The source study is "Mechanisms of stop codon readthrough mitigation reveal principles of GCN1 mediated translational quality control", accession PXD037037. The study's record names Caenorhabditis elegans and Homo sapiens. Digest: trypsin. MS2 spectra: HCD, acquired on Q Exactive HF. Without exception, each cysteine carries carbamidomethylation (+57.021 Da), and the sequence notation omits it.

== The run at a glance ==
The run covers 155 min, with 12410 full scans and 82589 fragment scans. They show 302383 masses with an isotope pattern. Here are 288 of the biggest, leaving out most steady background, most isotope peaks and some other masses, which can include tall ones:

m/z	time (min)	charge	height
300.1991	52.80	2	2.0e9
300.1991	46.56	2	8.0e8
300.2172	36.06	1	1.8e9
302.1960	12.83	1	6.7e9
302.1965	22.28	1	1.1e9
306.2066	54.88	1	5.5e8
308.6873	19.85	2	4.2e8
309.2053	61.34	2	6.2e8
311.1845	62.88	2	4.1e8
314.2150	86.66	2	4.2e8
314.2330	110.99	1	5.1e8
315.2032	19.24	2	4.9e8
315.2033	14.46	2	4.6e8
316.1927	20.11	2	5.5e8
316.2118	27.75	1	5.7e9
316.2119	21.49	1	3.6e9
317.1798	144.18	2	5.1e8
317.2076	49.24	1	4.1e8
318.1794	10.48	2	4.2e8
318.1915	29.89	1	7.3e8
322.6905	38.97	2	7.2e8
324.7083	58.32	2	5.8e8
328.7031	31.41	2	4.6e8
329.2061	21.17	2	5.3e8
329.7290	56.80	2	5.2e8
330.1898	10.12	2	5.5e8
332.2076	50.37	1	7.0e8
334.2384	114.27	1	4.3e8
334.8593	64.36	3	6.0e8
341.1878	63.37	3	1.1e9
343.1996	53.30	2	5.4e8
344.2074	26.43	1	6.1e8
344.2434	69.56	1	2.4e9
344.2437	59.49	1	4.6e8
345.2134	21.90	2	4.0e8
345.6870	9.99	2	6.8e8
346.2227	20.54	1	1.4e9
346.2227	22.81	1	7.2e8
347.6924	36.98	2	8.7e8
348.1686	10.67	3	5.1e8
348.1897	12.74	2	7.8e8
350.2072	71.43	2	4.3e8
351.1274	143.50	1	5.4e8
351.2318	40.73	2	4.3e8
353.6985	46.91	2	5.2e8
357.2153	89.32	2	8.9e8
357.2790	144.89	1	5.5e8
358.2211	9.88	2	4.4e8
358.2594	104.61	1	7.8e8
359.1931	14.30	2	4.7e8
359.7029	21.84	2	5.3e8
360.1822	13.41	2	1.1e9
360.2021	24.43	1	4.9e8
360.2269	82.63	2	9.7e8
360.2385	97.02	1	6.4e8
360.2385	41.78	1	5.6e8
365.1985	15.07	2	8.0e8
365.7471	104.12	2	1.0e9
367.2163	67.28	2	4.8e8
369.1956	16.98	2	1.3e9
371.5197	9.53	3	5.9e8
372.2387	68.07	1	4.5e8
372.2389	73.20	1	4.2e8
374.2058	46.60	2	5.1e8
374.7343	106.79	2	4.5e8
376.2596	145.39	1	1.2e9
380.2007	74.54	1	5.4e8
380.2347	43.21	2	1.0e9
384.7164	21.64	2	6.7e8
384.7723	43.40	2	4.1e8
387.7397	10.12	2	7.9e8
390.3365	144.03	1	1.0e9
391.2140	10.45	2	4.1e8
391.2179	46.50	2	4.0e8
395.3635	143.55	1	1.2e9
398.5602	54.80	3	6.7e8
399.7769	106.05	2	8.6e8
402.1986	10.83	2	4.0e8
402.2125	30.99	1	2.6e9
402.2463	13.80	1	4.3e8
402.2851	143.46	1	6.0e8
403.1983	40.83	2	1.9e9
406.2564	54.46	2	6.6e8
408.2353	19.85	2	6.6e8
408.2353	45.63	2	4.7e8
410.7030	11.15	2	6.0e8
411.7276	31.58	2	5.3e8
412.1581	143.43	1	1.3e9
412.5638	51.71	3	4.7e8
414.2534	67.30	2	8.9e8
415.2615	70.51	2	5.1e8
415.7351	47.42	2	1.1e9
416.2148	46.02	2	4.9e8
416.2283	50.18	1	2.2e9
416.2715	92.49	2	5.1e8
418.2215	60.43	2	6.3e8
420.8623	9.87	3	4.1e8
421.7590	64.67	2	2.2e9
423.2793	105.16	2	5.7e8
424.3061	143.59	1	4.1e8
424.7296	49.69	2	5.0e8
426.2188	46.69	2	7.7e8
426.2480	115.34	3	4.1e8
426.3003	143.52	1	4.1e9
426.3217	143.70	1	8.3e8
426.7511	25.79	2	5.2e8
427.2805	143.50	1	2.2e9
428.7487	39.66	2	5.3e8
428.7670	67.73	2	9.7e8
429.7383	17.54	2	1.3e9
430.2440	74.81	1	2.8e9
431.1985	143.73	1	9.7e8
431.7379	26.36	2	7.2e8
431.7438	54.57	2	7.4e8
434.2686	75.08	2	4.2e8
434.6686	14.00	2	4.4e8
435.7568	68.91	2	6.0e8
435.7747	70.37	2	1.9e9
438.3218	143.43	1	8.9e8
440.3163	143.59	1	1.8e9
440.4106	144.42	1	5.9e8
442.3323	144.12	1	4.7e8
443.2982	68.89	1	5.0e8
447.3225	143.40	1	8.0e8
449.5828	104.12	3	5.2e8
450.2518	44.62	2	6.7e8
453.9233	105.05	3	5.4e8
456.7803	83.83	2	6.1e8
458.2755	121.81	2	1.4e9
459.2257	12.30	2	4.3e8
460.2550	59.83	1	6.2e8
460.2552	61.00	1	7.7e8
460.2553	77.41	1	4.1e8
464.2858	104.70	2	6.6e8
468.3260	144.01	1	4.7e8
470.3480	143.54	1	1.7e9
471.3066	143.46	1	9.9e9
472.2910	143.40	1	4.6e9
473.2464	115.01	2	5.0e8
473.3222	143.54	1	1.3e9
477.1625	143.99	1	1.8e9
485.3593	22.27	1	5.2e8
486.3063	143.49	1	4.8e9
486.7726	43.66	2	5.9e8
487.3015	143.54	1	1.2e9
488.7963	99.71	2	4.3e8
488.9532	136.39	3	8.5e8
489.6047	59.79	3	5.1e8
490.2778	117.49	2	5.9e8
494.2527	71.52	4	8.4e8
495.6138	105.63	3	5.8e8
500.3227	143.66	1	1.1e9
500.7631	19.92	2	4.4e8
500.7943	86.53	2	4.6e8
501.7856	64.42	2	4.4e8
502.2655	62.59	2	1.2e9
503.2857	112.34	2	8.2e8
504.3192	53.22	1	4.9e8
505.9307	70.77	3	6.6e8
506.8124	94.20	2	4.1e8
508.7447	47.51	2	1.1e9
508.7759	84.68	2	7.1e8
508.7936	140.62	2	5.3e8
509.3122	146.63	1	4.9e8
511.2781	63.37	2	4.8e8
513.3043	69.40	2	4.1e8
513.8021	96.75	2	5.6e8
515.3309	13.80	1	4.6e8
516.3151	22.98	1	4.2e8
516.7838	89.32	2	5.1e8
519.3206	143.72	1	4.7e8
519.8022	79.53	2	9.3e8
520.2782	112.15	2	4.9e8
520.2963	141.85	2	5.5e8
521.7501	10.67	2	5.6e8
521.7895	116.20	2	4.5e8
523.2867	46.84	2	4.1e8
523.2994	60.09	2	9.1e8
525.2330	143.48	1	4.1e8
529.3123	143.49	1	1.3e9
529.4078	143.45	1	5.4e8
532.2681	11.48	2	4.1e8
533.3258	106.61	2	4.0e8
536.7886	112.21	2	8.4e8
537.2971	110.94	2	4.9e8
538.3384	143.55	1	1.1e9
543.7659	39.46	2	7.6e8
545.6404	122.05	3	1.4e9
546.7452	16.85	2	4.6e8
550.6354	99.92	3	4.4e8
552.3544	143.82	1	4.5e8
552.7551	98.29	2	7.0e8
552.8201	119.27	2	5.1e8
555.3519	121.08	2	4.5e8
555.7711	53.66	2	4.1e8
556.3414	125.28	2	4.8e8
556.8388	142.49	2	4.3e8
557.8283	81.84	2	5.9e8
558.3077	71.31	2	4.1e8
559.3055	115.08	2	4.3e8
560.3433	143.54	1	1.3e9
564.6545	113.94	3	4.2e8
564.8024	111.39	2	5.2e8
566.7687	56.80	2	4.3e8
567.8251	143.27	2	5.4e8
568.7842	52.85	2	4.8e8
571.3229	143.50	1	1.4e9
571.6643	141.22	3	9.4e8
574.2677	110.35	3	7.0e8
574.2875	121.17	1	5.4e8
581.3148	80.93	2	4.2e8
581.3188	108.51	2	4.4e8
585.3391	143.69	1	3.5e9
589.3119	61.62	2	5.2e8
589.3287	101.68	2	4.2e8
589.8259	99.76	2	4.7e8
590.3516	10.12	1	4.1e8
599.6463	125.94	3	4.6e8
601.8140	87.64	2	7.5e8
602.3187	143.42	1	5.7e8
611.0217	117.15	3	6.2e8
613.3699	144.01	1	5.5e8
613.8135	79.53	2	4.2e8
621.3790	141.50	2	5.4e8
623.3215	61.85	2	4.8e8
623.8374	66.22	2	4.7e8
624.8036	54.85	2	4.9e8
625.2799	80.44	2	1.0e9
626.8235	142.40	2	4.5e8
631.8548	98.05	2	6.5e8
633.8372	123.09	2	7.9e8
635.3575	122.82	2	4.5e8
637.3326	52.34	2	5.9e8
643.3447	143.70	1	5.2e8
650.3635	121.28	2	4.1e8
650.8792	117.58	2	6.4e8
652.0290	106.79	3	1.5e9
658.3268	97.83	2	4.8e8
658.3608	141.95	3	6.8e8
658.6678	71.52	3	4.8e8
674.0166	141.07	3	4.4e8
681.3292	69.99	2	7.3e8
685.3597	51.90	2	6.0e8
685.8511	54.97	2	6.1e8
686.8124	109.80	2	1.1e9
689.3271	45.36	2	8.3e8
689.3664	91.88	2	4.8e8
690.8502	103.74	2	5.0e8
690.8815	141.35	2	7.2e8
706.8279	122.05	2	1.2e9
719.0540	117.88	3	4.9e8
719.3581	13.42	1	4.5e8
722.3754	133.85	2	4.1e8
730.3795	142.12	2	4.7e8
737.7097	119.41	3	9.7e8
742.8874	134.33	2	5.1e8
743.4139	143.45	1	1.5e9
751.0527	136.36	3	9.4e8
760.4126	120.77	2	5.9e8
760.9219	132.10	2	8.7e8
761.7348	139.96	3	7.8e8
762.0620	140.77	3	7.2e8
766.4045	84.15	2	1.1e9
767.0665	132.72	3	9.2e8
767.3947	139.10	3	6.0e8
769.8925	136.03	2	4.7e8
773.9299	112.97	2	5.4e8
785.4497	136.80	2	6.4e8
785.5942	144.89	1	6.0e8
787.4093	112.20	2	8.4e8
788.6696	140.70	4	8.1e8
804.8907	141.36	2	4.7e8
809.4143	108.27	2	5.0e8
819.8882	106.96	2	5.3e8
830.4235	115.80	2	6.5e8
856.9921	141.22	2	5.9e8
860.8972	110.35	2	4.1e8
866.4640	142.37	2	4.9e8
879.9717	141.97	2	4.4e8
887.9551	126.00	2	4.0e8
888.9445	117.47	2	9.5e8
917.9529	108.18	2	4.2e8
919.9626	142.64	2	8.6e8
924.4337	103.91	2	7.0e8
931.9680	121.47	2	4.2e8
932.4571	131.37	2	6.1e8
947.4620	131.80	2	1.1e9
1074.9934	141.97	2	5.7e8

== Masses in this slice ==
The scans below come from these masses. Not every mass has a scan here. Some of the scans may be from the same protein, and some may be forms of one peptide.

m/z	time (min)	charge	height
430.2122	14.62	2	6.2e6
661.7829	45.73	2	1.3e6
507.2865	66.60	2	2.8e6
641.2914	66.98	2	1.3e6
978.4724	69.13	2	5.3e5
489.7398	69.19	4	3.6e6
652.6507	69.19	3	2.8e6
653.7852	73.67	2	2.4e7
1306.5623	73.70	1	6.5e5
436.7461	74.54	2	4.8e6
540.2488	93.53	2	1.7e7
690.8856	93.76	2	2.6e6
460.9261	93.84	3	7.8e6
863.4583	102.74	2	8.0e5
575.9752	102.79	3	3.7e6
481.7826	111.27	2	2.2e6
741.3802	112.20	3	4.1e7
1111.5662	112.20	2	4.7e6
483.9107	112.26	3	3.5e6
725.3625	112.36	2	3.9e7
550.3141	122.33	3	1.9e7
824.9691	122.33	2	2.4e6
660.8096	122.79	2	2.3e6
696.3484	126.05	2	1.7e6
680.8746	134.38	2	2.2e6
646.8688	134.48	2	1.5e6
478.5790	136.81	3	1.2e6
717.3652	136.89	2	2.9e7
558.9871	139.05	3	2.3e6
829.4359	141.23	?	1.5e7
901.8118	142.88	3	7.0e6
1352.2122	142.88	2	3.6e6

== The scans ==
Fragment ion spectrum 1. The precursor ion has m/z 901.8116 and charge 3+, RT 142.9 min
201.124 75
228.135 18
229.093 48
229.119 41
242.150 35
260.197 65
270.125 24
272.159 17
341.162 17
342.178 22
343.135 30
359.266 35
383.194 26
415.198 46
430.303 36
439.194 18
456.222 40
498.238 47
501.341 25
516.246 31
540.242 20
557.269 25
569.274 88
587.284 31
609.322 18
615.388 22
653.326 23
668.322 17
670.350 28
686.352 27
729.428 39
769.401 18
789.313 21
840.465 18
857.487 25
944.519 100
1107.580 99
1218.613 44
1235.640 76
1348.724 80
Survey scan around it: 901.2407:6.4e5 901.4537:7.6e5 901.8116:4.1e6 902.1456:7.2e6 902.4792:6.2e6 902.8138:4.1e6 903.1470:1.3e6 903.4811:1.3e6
Peak identities:
a2 201.124
internal-LN 228.135
internal-NN 229.093
b2 229.119
internal-IQ 242.150
y2 260.197
internal-TAV 272.159
internal-LNN 342.178
internal-NNN 343.135
y3 359.266
b3 415.198
y4 430.303
internal-LNNN 456.222
b4-H2O 498.238
y5 501.341
b4 516.246
b5-H2O 569.274
b5 587.284
y11-H2O++ 609.322
y6 615.388
b6 686.352
y7 729.428
y8-NH3 840.465
y8 857.487
y9 944.519
y10 1107.580
y11-NH3 1218.613
y11 1235.640
y12 1348.724
Top candidate: DLWTAVTLNNNIIQYSQNNAAVLK 99%
Protein: VWFA domain-containing protein (CELE_T19D12.4, O76836)

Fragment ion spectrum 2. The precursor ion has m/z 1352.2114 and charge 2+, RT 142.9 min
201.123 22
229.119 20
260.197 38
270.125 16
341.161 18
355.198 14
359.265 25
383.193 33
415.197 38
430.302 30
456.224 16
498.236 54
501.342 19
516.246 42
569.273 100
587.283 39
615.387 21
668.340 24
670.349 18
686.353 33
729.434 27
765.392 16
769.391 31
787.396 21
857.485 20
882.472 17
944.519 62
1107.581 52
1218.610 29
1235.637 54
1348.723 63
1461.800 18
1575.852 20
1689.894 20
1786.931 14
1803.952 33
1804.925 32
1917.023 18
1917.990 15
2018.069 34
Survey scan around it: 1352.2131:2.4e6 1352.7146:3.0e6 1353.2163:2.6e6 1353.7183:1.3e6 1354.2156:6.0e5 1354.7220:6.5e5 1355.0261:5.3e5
Same neutral mass as scan 1, in a different charge state and at about the same time. Shared peaks include that scan's y5, y6, y7, y8, y9, y10, y11 and y12.
Peak identities:
a2 201.123
b2 229.119
y2 260.197
y3 359.265
b3 415.197
y4 430.302
internal-LNNN 456.224
b4-H2O 498.236
y5 501.342
b4 516.246
b5-H2O 569.273
b5 587.283
y6 615.387
b6-H2O 668.340
b6 686.353
y7 729.434
b7-H2O 769.391
b7 787.396
y8 857.485
b8-H2O 882.472
y9 944.519
y10 1107.581
y11-NH3 1218.610
y11 1235.637
y12 1348.723
y13 1461.800
y14 1575.852
y15 1689.894
y16 1803.952
y17 1917.023
y18 2018.069
Top candidate: DLWTAVTLNNNIIQYSQNNAAVLK 99%
Protein: VWFA domain-containing protein (CELE_T19D12.4, O76836)

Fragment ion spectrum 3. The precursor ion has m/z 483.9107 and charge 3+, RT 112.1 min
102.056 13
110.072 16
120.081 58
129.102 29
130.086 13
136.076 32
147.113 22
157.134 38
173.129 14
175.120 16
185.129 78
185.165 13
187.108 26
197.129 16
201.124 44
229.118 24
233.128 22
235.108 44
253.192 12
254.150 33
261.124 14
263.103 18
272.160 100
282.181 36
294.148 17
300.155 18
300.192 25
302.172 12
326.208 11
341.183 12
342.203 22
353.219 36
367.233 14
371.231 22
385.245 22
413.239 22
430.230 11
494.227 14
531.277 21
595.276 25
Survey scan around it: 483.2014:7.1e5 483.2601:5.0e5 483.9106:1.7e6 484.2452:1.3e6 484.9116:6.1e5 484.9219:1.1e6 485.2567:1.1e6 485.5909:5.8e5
Peak identities:
E immonium 102.056
y1-H2O 129.102
y1-NH3 130.086
y1 147.113
a2 201.124
b2 229.118
y2 294.148
b3 342.203
a4 385.245
b4 413.239
y4-CH4SO 430.230
y4 494.227
y5-CH4SO 531.277
y5 595.276
Top candidate: LDLAIDDVTAEM(ox)K 99%
Protein: VWFA domain-containing protein (CELE_T19D12.4, O76836)

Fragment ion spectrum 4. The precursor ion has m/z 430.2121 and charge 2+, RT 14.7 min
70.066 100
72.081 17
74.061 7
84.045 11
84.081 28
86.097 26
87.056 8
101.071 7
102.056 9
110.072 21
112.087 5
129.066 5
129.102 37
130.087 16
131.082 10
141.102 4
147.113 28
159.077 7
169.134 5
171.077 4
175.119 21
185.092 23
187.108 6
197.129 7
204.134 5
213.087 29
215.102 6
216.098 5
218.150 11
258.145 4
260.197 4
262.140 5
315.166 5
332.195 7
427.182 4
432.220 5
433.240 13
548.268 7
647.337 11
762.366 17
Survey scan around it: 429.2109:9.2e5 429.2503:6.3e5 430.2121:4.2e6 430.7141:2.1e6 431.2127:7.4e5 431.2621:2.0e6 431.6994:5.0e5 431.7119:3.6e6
Peak identities:
P immonium 70.066
V immonium 72.081
T immonium 74.061
K-NH3 immonium 84.081
N immonium 87.056
y1-H2O 129.102
y1-NH3 130.087
y1 147.113
a2 185.092
internal-DV-CO 187.108
b2 213.087
internal-DV 215.102
internal-TN 216.098
y2 218.150
y3-NH3 315.166
y3 332.195
b4 427.182
y4 433.240
y5 548.268
y6 647.337
y7 762.366
Top candidate: PDVDTNAK 99%
Protein: VWFA domain-containing protein (CELE_T19D12.4, O76836)

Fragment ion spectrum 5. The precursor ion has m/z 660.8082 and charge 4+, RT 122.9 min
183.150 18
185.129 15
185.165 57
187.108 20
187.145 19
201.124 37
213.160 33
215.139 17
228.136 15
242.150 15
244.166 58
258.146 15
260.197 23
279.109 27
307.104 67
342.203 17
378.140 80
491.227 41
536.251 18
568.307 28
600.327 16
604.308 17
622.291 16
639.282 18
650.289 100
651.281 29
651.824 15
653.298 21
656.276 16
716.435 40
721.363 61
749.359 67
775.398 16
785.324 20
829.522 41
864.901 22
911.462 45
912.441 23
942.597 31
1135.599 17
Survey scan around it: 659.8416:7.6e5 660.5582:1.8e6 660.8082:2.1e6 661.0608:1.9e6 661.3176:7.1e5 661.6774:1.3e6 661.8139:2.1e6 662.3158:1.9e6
Peak identities:
y2 260.197
b8-H2O++ 491.227
b4 536.251
b5 650.289
a6 721.363
b6 749.359
b14++ 864.901
y7 911.462
Top candidate: SREYNVYSTFQSHEPEFDYLK at M+1 85%
Protein: Serine/threonine-protein phosphatase 2A regulatory subunit sur-6 (sur-6, G5EDR3)

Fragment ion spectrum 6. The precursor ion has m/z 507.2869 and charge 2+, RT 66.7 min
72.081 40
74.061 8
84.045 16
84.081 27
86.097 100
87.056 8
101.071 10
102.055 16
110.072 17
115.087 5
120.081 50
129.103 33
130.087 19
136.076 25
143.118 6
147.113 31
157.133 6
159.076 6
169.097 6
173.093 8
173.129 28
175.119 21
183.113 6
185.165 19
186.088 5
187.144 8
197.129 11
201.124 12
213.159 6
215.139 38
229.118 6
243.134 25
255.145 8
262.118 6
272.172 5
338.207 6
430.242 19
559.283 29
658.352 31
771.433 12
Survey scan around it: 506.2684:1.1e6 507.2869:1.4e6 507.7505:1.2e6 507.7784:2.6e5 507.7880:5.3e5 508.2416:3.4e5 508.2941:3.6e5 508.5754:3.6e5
Peak identities:
V immonium 72.081
E-H2O immonium 84.045
L/I immonium 86.097
a1 102.055
internal-AS 159.076
y1 175.119
internal-IV-CO 185.165
internal-VE-CO 201.124
internal-IV 213.159
a2 215.139
internal-VE 229.118
b2 243.134
y2-NH3 255.145
y2 272.172
b3-H2O 338.207
y4 430.242
y5 559.283
y6 658.352
y7 771.433
Top candidate: ELIVEASPR 99%
Protein: Serine/threonine-protein phosphatase 2A regulatory subunit sur-6 (sur-6, G5EDR3)

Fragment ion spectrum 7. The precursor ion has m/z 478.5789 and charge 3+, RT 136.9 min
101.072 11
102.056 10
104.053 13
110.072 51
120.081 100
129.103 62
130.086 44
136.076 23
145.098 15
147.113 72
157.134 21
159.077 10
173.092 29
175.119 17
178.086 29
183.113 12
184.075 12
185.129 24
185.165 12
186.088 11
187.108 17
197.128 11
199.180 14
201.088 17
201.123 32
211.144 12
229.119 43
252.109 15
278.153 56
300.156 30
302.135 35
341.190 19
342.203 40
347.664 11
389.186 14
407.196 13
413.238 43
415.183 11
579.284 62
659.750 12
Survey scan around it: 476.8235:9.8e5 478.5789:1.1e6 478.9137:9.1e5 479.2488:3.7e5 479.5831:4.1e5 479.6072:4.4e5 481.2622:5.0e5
Compared with scan 3, the neutral mass is about 16.00 Da lighter. Shared peaks include that scan's b2, b3, b4 and y1. Moved by the same mass: scan 3's y2 to 278.153, y5 to 579.284.
Peak identities:
E immonium 102.056
M immonium 104.053
y1-H2O 129.103
y1-NH3 130.086
y1 147.113
a2 201.123
b2 229.119
y2 278.153
internal-DLA 300.156
internal-TAE 302.135
b3 342.203
y3-H2O 389.186
y3 407.196
b4 413.238
internal-AIDD 415.183
y5 579.284
Top candidate: LDLAIDDVTAEMK 99%
Protein: VWFA domain-containing protein (CELE_T19D12.4, O76836)

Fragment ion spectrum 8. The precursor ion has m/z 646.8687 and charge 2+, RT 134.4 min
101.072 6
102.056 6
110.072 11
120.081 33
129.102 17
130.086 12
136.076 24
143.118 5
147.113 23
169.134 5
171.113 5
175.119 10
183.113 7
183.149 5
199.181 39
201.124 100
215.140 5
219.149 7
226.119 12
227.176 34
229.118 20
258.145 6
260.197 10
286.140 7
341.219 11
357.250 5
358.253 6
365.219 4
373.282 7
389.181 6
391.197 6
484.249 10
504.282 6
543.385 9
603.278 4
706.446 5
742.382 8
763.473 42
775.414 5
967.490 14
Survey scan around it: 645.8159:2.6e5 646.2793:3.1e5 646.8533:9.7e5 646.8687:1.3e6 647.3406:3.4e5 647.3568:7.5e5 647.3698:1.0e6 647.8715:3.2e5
Peak identities:
Q immonium 101.072
F immonium 120.081
y1-H2O 129.102
y1-NH3 130.086
Y immonium 136.076
y1 147.113
a2 199.181
y2-NH3 201.124
internal-PQ 226.119
b2 227.176
y3 365.219
internal-PQY 389.181
internal-QYV 391.197
y8++ 484.249
internal-PQYVD 603.278
y6 742.382
y8 967.490
Top candidate: LIVPQYVDFAK 99%
Protein: VWFA domain-containing protein (CELE_T19D12.4, O76836)

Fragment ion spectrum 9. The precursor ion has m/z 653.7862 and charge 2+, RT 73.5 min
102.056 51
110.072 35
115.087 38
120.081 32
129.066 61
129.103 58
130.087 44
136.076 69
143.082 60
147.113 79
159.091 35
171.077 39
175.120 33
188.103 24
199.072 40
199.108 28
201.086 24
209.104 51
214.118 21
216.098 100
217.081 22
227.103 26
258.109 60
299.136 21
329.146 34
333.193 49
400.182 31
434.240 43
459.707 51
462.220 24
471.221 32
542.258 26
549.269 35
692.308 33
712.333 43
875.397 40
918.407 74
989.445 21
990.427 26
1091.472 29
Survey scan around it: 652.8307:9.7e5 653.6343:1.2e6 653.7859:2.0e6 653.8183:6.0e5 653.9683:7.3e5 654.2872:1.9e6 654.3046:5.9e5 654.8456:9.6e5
Peak identities:
y1-H2O 129.103
y1-NH3 130.087
Y immonium 136.076
y1 147.113
W immonium 159.091
a2 188.103
b2-NH3 199.072
b2 216.098
internal-TD 217.081
b3-H2O 299.136
y2 333.193
y3 434.240
y4 549.269
y5 712.333
y6 875.397
y7 990.427
y8 1091.472
Top candidate: TNTDYYDTWK 99%
Protein: VWFA domain-containing protein (CELE_T19D12.4, O76836)
Apparently also in the isolation window: AADAAAAAEEVAPETEGEEK/3 at m/z 653.63, with b2 143.082, b3 258.109, b4 329.146, b5 400.182, y4 462.220, b6 471.221, b7 542.258, y6 692.308, y8 918.407, y9 989.445

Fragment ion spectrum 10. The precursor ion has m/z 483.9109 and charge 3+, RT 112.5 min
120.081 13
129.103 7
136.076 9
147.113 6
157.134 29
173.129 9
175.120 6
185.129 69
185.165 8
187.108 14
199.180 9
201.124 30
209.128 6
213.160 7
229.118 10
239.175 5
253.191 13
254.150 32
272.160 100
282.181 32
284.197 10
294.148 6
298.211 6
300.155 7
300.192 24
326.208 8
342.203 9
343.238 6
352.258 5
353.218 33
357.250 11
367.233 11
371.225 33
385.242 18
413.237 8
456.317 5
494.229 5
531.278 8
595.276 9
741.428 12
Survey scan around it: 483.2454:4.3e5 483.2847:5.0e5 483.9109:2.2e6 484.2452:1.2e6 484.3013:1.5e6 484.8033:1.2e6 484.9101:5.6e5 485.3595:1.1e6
The same precursor as scan 3 and at about the same time. Recurring here: scan 3's b2, b3, b4, y1, y2, y4 and y5.
Peak identities:
y1-H2O 129.103
y1 147.113
a2 201.124
b2 229.118
y2 294.148
b3 342.203
a4 385.242
b4 413.237
y4 494.229
y5-CH4SO 531.278
y5 595.276
Top candidate: LDLAIDDVTAEM(ox)K 90%
Protein: VWFA domain-containing protein (CELE_T19D12.4, O76836)

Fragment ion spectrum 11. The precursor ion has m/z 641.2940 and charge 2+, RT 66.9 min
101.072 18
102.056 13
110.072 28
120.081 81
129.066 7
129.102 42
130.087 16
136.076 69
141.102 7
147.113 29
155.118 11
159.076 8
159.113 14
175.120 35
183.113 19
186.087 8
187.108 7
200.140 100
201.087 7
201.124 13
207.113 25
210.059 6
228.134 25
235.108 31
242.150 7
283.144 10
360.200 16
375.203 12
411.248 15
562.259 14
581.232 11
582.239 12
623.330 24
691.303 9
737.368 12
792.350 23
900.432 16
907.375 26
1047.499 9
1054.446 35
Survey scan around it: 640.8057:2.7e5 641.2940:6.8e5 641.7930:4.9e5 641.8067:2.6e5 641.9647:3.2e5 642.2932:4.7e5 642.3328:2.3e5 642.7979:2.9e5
Peak identities:
E immonium 102.056
F immonium 120.081
y1 175.120
internal-AN 186.087
a2 200.140
b2 228.134
y3 360.200
b3 375.203
y5 562.259
y6 691.303
y7 792.350
y8 907.375
y9 1054.446
Top candidate: NLFDTESN(deam)ANR 85%
Protein: VWFA domain-containing protein (CELE_T19D12.4, O76836)

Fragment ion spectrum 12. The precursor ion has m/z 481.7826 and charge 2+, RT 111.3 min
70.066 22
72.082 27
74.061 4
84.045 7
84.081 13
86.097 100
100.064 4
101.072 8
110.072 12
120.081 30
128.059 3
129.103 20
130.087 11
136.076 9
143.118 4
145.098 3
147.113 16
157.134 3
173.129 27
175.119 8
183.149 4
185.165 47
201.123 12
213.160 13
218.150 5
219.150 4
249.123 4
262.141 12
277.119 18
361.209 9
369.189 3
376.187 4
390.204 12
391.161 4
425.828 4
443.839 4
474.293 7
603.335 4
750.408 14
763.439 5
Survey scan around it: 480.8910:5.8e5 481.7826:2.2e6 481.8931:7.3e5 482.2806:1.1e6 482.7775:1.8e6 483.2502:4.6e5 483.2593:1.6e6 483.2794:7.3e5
Peak identities:
V immonium 72.082
E-H2O immonium 84.045
K-NH3 immonium 84.081
L/I immonium 86.097
F immonium 120.081
y1-H2O 129.103
y1-NH3 130.087
y1 147.113
a2 185.165
b2 213.160
internal-FE-CO 249.123
y2 262.141
internal-FE 277.119
y3 361.209
internal-VFE 376.187
internal-FEL 390.204
y4 474.293
y5 603.335
y6 750.408
Top candidate: IVFELVDK 98%
Protein: Protein regulator of cytokinesis 1 (spd-1, G5ED58)

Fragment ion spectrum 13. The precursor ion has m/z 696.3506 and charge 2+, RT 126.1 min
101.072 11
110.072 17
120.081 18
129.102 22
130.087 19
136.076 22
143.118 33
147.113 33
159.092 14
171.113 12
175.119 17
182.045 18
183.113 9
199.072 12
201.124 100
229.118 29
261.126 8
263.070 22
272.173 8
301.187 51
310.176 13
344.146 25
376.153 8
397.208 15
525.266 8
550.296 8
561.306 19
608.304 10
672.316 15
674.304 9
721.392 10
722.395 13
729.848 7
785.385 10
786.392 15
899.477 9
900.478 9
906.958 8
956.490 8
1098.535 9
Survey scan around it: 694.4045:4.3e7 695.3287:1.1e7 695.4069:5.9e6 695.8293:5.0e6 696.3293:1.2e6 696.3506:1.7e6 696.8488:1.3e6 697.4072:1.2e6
Peak identities:
y1-H2O 129.102
y1-NH3 130.087
Y immonium 136.076
y1 147.113
W immonium 159.092
b2-H2O 199.072
y3 301.187
y5 561.306
Top candidate: ESSWLEVPYPGK 75%
Protein: Solute carrier family 23 member 2 (C51E3.6, Q18771), if the peptide is right
Apparently also in the isolation window: DLDM(ox)LLM(ox)QSYK/2 at m/z 694.83, with b2 229.118, y2 310.176, b3 344.146, y3 397.208, y4 525.266, y6 785.385

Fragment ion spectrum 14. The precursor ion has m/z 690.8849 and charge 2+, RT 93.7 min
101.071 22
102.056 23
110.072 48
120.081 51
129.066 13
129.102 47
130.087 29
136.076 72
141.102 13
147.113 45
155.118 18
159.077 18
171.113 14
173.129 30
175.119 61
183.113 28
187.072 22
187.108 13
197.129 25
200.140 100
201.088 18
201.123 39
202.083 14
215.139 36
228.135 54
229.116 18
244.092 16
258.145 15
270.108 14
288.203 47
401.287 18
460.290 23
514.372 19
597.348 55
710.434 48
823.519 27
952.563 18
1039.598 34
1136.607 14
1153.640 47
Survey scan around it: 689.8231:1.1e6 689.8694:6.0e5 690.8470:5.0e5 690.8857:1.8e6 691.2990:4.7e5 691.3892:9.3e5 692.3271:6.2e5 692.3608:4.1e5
Peak identities:
E immonium 102.056
H immonium 110.072
y1 175.119
internal-TL-H2O 197.129
a2 200.140
internal-NS 202.083
internal-TL 215.139
b2 228.135
y2 288.203
y4 460.290
y5 597.348
y6 710.434
y7 823.519
y8 952.563
y9 1039.598
y10-NH3 1136.607
y10 1153.640
Top candidate: NLNSEIIHATLR 99%
Protein: Small-subunit processome Utp12 domain-containing protein (CELE_T10B5.3, O76407)

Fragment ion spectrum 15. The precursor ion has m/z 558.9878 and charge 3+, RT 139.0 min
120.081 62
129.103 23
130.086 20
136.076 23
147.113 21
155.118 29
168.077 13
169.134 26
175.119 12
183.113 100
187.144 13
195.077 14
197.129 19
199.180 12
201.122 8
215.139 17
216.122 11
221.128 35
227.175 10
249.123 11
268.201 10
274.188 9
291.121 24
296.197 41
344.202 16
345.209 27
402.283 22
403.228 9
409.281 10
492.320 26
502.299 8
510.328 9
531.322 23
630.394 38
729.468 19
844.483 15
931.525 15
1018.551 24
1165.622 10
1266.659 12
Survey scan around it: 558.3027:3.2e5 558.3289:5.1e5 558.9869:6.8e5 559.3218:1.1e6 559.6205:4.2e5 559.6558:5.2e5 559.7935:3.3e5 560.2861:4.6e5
Peak identities:
F immonium 120.081
y1-H2O 129.103
y1-NH3 130.086
y1 147.113
a2 155.118
b2 183.113
internal-IT-CO 187.144
internal-IT-H2O 197.129
internal-II-CO 199.180
internal-IT 215.139
internal-TF-CO 221.128
internal-II 227.175
internal-TF 249.123
a3 268.201
b3 296.197
y3 402.283
b4 409.281
b5-H2O 492.320
b5 510.328
y4 531.322
y5 630.394
y6 729.468
y7 844.483
y8 931.525
y9 1018.551
y10 1165.622
y11 1266.659
Top candidate: (+26)-VGIITFSSDVVEVRK 90%
Protein: VWFA domain-containing protein (CELE_T19D12.4, O76836)

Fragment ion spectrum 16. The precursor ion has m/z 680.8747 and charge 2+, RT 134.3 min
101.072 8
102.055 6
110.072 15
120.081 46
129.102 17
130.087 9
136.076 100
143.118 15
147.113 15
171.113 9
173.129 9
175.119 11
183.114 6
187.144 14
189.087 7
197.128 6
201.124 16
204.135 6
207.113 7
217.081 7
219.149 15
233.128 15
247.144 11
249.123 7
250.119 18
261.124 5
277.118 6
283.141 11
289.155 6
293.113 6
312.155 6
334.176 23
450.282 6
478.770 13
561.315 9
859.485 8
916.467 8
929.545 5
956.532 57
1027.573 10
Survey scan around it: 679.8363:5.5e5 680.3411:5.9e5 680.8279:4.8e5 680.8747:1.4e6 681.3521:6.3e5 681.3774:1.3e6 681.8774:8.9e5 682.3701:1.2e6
Peak identities:
Q immonium 101.072
Y immonium 136.076
a2 143.118
b2 171.113
internal-LS-CO 173.129
y1 175.119
internal-LS-H2O 183.114
internal-LS 201.124
internal-PGQ 283.141
b3 334.176
y8++ 478.770
y4 561.315
y7 859.485
y8 956.532
y9 1027.573
Top candidate: GLYAPGQLWLSR 99%
Protein: Signal peptidase complex catalytic subunit SEC11 (sec-11, Q9N3D0)

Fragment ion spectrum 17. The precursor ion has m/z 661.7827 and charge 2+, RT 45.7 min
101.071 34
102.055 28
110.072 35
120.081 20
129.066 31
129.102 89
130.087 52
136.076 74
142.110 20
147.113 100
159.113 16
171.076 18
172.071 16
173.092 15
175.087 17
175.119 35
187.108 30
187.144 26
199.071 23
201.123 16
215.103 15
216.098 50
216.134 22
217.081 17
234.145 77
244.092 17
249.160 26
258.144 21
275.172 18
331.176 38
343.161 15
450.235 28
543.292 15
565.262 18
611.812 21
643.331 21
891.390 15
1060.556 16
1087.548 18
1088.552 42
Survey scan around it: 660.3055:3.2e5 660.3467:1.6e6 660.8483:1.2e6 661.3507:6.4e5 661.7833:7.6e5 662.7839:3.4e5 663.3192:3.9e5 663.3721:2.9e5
Against scan 9, this peptide measures about 15.99 Da heavier. Shared peaks include scan 9's b2 and y1. Moved by the same mass: that scan's y3 to 450.235, y4 to 565.262, y6 to 891.390.
Peak identities:
y1-H2O 129.102
y1-NH3 130.087
Y immonium 136.076
y1 147.113
b2-NH3 199.071
b2 216.098
y2-H2O 331.176
y3 450.235
y4 565.262
y6 891.390
Top candidate: TNTDYYDTW(ox)K 75%
Protein: VWFA domain-containing protein (CELE_T19D12.4, O76836), if the peptide is right

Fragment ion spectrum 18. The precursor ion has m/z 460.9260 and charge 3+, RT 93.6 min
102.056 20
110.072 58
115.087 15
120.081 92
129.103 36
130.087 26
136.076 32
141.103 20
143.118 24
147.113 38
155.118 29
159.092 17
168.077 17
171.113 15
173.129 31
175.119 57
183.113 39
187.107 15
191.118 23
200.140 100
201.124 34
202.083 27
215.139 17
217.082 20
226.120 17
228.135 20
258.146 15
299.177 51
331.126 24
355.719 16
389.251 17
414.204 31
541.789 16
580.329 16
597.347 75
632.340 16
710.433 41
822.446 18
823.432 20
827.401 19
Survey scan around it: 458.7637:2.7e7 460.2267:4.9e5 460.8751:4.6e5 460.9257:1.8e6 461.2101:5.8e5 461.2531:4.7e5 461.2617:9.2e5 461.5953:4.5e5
The same neutral mass as scan 14, at another charge and at about the same time. The peaks in common include scan 14's b2, y1, y5 and y6.
Peak identities:
E immonium 102.056
H immonium 110.072
y1 175.119
a2 200.140
b2 228.135
y5++ 299.177
internal-NSE 331.126
y6++ 355.719
y3 389.251
y5 597.347
y6 710.433
Top candidate: NLNSEIIHATLR 90%
Protein: Small-subunit processome Utp12 domain-containing protein (CELE_T10B5.3, O76407)

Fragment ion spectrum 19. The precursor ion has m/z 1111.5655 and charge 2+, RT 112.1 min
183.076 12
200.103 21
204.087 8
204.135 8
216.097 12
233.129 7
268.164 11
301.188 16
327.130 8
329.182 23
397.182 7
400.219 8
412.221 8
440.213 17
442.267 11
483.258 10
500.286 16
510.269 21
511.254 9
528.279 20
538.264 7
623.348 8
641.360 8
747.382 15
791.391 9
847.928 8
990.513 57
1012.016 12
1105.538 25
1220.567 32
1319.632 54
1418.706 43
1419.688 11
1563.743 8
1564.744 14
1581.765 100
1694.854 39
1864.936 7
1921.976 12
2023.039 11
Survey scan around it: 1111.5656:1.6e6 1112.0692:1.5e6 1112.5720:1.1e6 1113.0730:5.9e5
Peak identities:
b2-NH3 183.076
b2 200.103
y2 204.135
internal-TGG 216.097
internal-TGGL 329.182
b5-H2O 397.182
a6 500.286
b6-H2O 510.269
b6-NH3 511.254
b6 528.279
b7-H2O 623.348
b7 641.360
y7 747.382
y14++ 791.391
y15++ 847.928
y9 990.513
y19++ 1012.016
y10 1105.538
y11 1220.567
y13 1418.706
y14-H2O 1563.743
y14-NH3 1564.744
y14 1581.765
y15 1694.854
y18 1921.976
y19 2023.039
Top candidate: AQTGGLIYVVDDSRPANNFGK 99%
Protein: VWFA domain-containing protein (CELE_T19D12.4, O76836)

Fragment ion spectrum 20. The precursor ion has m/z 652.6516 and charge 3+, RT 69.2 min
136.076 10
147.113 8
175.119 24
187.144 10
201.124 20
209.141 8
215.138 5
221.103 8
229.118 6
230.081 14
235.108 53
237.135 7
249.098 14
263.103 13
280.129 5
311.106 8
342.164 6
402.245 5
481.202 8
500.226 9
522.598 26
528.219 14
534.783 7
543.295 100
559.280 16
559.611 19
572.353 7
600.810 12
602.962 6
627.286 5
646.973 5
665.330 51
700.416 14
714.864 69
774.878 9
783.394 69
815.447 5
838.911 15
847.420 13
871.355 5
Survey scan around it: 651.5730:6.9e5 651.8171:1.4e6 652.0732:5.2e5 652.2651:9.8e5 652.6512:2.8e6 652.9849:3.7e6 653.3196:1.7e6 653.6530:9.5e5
Peak identities:
y1 175.119
internal-VE-CO 201.124
internal-HV-CO 209.141
internal-VE 229.118
a2 235.108
internal-HV 237.135
b2 263.103
y3 402.245
internal-HVED 481.202
a4 500.226
y13+++ 522.598
b4 528.219
y9-NH3++ 534.783
y9++ 543.295
y5 572.353
y10++ 600.810
b5 627.286
parent-NH3+++ 646.973
y11++ 665.330
y6 700.416
y12++ 714.864
y13-NH3++ 774.878
y13++ 783.394
y7 815.447
y14-NH3++ 838.911
y14++ 847.420
b7 871.355
Top candidate: DFQHVEDNRDQGLNIR 99%
Protein: ENTH domain-containing protein (epn-1, Q9BI71)

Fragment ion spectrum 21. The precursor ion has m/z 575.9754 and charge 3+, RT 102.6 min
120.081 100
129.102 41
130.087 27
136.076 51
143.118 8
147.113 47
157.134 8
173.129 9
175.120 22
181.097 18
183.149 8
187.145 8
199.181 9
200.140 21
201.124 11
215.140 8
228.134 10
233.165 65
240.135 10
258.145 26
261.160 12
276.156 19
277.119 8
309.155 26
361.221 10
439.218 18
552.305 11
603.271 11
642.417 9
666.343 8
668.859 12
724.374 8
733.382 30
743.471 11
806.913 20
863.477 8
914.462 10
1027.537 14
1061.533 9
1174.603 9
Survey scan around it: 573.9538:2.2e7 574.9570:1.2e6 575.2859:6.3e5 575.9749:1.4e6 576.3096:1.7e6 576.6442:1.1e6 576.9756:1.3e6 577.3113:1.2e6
Peak identities:
F immonium 120.081
y1-H2O 129.102
y1-NH3 130.087
Y immonium 136.076
y1 147.113
internal-TL-CO 187.145
internal-TL 215.140
a2 233.165
y2-H2O 258.145
b2 261.160
y2 276.156
internal-FE 277.119
y3 439.218
y4 552.305
y11++ 668.859
y12-H2O++ 724.374
y12++ 733.382
y13++ 806.913
y7 863.477
b9 1061.533
b10 1174.603
Top candidate: LFETTRDPTLLYEK 99%
Protein: Outer kinetochore KNL1 complex subunit knl-1 (knl-1, P34278)

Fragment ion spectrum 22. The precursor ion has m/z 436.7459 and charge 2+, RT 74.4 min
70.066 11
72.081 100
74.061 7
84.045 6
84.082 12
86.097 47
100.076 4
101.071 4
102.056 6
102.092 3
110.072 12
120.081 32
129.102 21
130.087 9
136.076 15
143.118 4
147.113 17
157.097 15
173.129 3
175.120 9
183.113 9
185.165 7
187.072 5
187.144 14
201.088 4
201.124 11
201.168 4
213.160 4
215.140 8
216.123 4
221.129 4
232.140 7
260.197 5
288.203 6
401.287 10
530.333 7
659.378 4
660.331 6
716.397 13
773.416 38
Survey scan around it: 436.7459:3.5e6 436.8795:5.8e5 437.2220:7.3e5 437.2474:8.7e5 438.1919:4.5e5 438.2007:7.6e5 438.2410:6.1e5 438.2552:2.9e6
Peak identities:
V immonium 72.081
E-H2O immonium 84.045
L/I immonium 86.097
E immonium 102.056
a2 129.102
b2 157.097
internal-GE 187.072
y2 288.203
y3 401.287
y4 530.333
y5 659.378
y6 716.397
y7 773.416
Top candidate: VGGEEIRL 95%
Protein: Solute carrier family 23 member 2 (C51E3.6, Q18771)

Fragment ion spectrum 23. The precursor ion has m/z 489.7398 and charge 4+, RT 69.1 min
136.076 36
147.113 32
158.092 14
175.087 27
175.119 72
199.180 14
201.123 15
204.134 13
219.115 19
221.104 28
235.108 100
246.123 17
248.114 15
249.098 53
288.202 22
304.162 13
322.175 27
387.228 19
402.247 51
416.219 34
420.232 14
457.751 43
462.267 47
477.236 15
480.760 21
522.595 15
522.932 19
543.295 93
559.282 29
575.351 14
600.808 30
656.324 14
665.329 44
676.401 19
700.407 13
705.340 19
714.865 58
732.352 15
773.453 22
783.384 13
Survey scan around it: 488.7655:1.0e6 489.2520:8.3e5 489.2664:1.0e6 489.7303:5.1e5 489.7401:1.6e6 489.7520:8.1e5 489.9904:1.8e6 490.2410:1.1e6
The same neutral mass as scan 20, at another charge and at about the same time. Recurring here: scan 20's y3, y6, y9++, y10++, y11++, y12++, y13++ and y13+++.
Peak identities:
y1-NH3 158.092
y1 175.119
a2 235.108
y2 288.202
y3 402.247
y13+++ 522.595
y13+++ isotope 522.932
y9++ 543.295
y10++ 600.808
y11-H2O++ 656.324
y11++ 665.329
y6 700.407
y12++ 714.865
y13++ 783.384
Top candidate: DFQHVEDNRDQGLNIR 99%
Protein: ENTH domain-containing protein (epn-1, Q9BI71)

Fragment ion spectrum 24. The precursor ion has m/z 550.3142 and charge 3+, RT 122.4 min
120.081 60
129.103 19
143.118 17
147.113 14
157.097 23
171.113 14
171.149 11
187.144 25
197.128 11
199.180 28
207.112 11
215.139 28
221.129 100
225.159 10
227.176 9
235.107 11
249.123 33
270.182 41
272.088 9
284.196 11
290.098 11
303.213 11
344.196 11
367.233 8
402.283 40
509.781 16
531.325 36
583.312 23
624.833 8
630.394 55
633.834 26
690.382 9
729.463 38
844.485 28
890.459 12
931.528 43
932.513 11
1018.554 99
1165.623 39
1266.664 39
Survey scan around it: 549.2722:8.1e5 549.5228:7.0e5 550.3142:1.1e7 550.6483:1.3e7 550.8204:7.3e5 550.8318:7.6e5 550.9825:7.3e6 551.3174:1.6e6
Compared with scan 15, this peptide measures about 26.02 Da lighter. Shared peaks include scan 15's y4, y5, y6, y7, y8, y9, y10 and y11. Shifted by that mass: that scan's b2 to 157.097, b3 to 270.182.
Peak identities:
F immonium 120.081
a2 129.103
internal-GI-CO 143.118
y1 147.113
b2 157.097
internal-GI 171.113
internal-IT-CO 187.144
internal-IT-H2O 197.128
internal-II-CO 199.180
internal-FS-CO 207.112
internal-IT 215.139
internal-TF-CO 221.129
internal-II 227.176
internal-FS 235.107
internal-TF 249.123
b3 270.182
internal-SSD-H2O 272.088
internal-GII 284.196
internal-SSD 290.098
y2 303.213
y3 402.283
y9++ 509.781
y4 531.325
y10++ 583.312
y11-H2O++ 624.833
y5 630.394
y11++ 633.834
y12++ 690.382
y6 729.463
y7 844.485
y8 931.528
y9 1018.554
y10 1165.623
y11 1266.664
Top candidate: VGIITFSSDVVEVRK 99%
Protein: VWFA domain-containing protein (CELE_T19D12.4, O76836)

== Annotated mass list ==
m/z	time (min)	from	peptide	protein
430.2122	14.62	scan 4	PDVDTNAK	VWFA domain-containing protein (O76836)
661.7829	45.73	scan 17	TNTDYYDTW(ox)K (uncertain)	VWFA domain-containing protein (O76836), if the peptide is right
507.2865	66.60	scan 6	ELIVEASPR	sur-6
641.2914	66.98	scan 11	NLFDTESN(deam)ANR	VWFA domain-containing protein (O76836)
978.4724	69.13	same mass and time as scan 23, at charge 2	DFQHVEDNRDQGLNIR	epn-1
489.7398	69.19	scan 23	DFQHVEDNRDQGLNIR	epn-1
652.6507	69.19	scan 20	DFQHVEDNRDQGLNIR	epn-1
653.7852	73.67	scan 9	TNTDYYDTWK	VWFA domain-containing protein (O76836)
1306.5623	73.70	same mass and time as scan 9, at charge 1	TNTDYYDTWK	VWFA domain-containing protein (O76836)
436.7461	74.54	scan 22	VGGEEIRL	C51E3.6
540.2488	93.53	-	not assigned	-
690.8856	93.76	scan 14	NLNSEIIHATLR	Small-subunit processome Utp12 domain-containing protein (O76407)
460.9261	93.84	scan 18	NLNSEIIHATLR	Small-subunit processome Utp12 domain-containing protein (O76407)
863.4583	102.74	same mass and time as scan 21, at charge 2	LFETTRDPTLLYEK	knl-1
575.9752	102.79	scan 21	LFETTRDPTLLYEK	knl-1
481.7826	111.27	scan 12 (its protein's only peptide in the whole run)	IVFELVDK	spd-1 (rests on one peptide)
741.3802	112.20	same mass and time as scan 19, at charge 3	AQTGGLIYVVDDSRPANNFGK	VWFA domain-containing protein (O76836)
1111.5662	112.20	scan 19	AQTGGLIYVVDDSRPANNFGK	VWFA domain-containing protein (O76836)
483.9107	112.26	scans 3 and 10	LDLAIDDVTAEM(ox)K	VWFA domain-containing protein (O76836)
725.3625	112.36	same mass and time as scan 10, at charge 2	LDLAIDDVTAEM(ox)K	VWFA domain-containing protein (O76836)
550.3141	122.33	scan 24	VGIITFSSDVVEVRK	VWFA domain-containing protein (O76836)
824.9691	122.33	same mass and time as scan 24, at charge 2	VGIITFSSDVVEVRK	VWFA domain-containing protein (O76836)
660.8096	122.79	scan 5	SREYNVYSTFQSHEPEFDYLK at M+1	sur-6
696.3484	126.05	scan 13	ESSWLEVPYPGK (uncertain)	C51E3.6, if the peptide is right
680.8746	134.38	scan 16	GLYAPGQLWLSR	sec-11
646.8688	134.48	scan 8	LIVPQYVDFAK	VWFA domain-containing protein (O76836)
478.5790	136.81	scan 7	LDLAIDDVTAEMK	VWFA domain-containing protein (O76836)
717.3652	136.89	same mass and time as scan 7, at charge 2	LDLAIDDVTAEMK	VWFA domain-containing protein (O76836)
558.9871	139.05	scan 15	(+26)-VGIITFSSDVVEVRK	VWFA domain-containing protein (O76836)
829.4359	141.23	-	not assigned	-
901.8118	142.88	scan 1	DLWTAVTLNNNIIQYSQNNAAVLK	VWFA domain-containing protein (O76836)
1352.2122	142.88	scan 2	DLWTAVTLNNNIIQYSQNNAAVLK	VWFA domain-containing protein (O76836)

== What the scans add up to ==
- Scans 1, 2, 3, 4, 7, 8, 9, 10, 11, 15, 19 and 24: 8 peptides of VWFA domain-containing protein (CELE_T19D12.4, O76836). These scans cover residues 403-413, 428-442, 477-487, 660-672, 698-705 and 718-772 of its 1028 residues. Scan 17 may belong here too.
- Scans 5 and 6: 2 peptides of Serine/threonine-protein phosphatase 2A regulatory subunit sur-6 (sur-6, G5EDR3). These scans cover residues 107-127 and 201-209 of its 495 residues.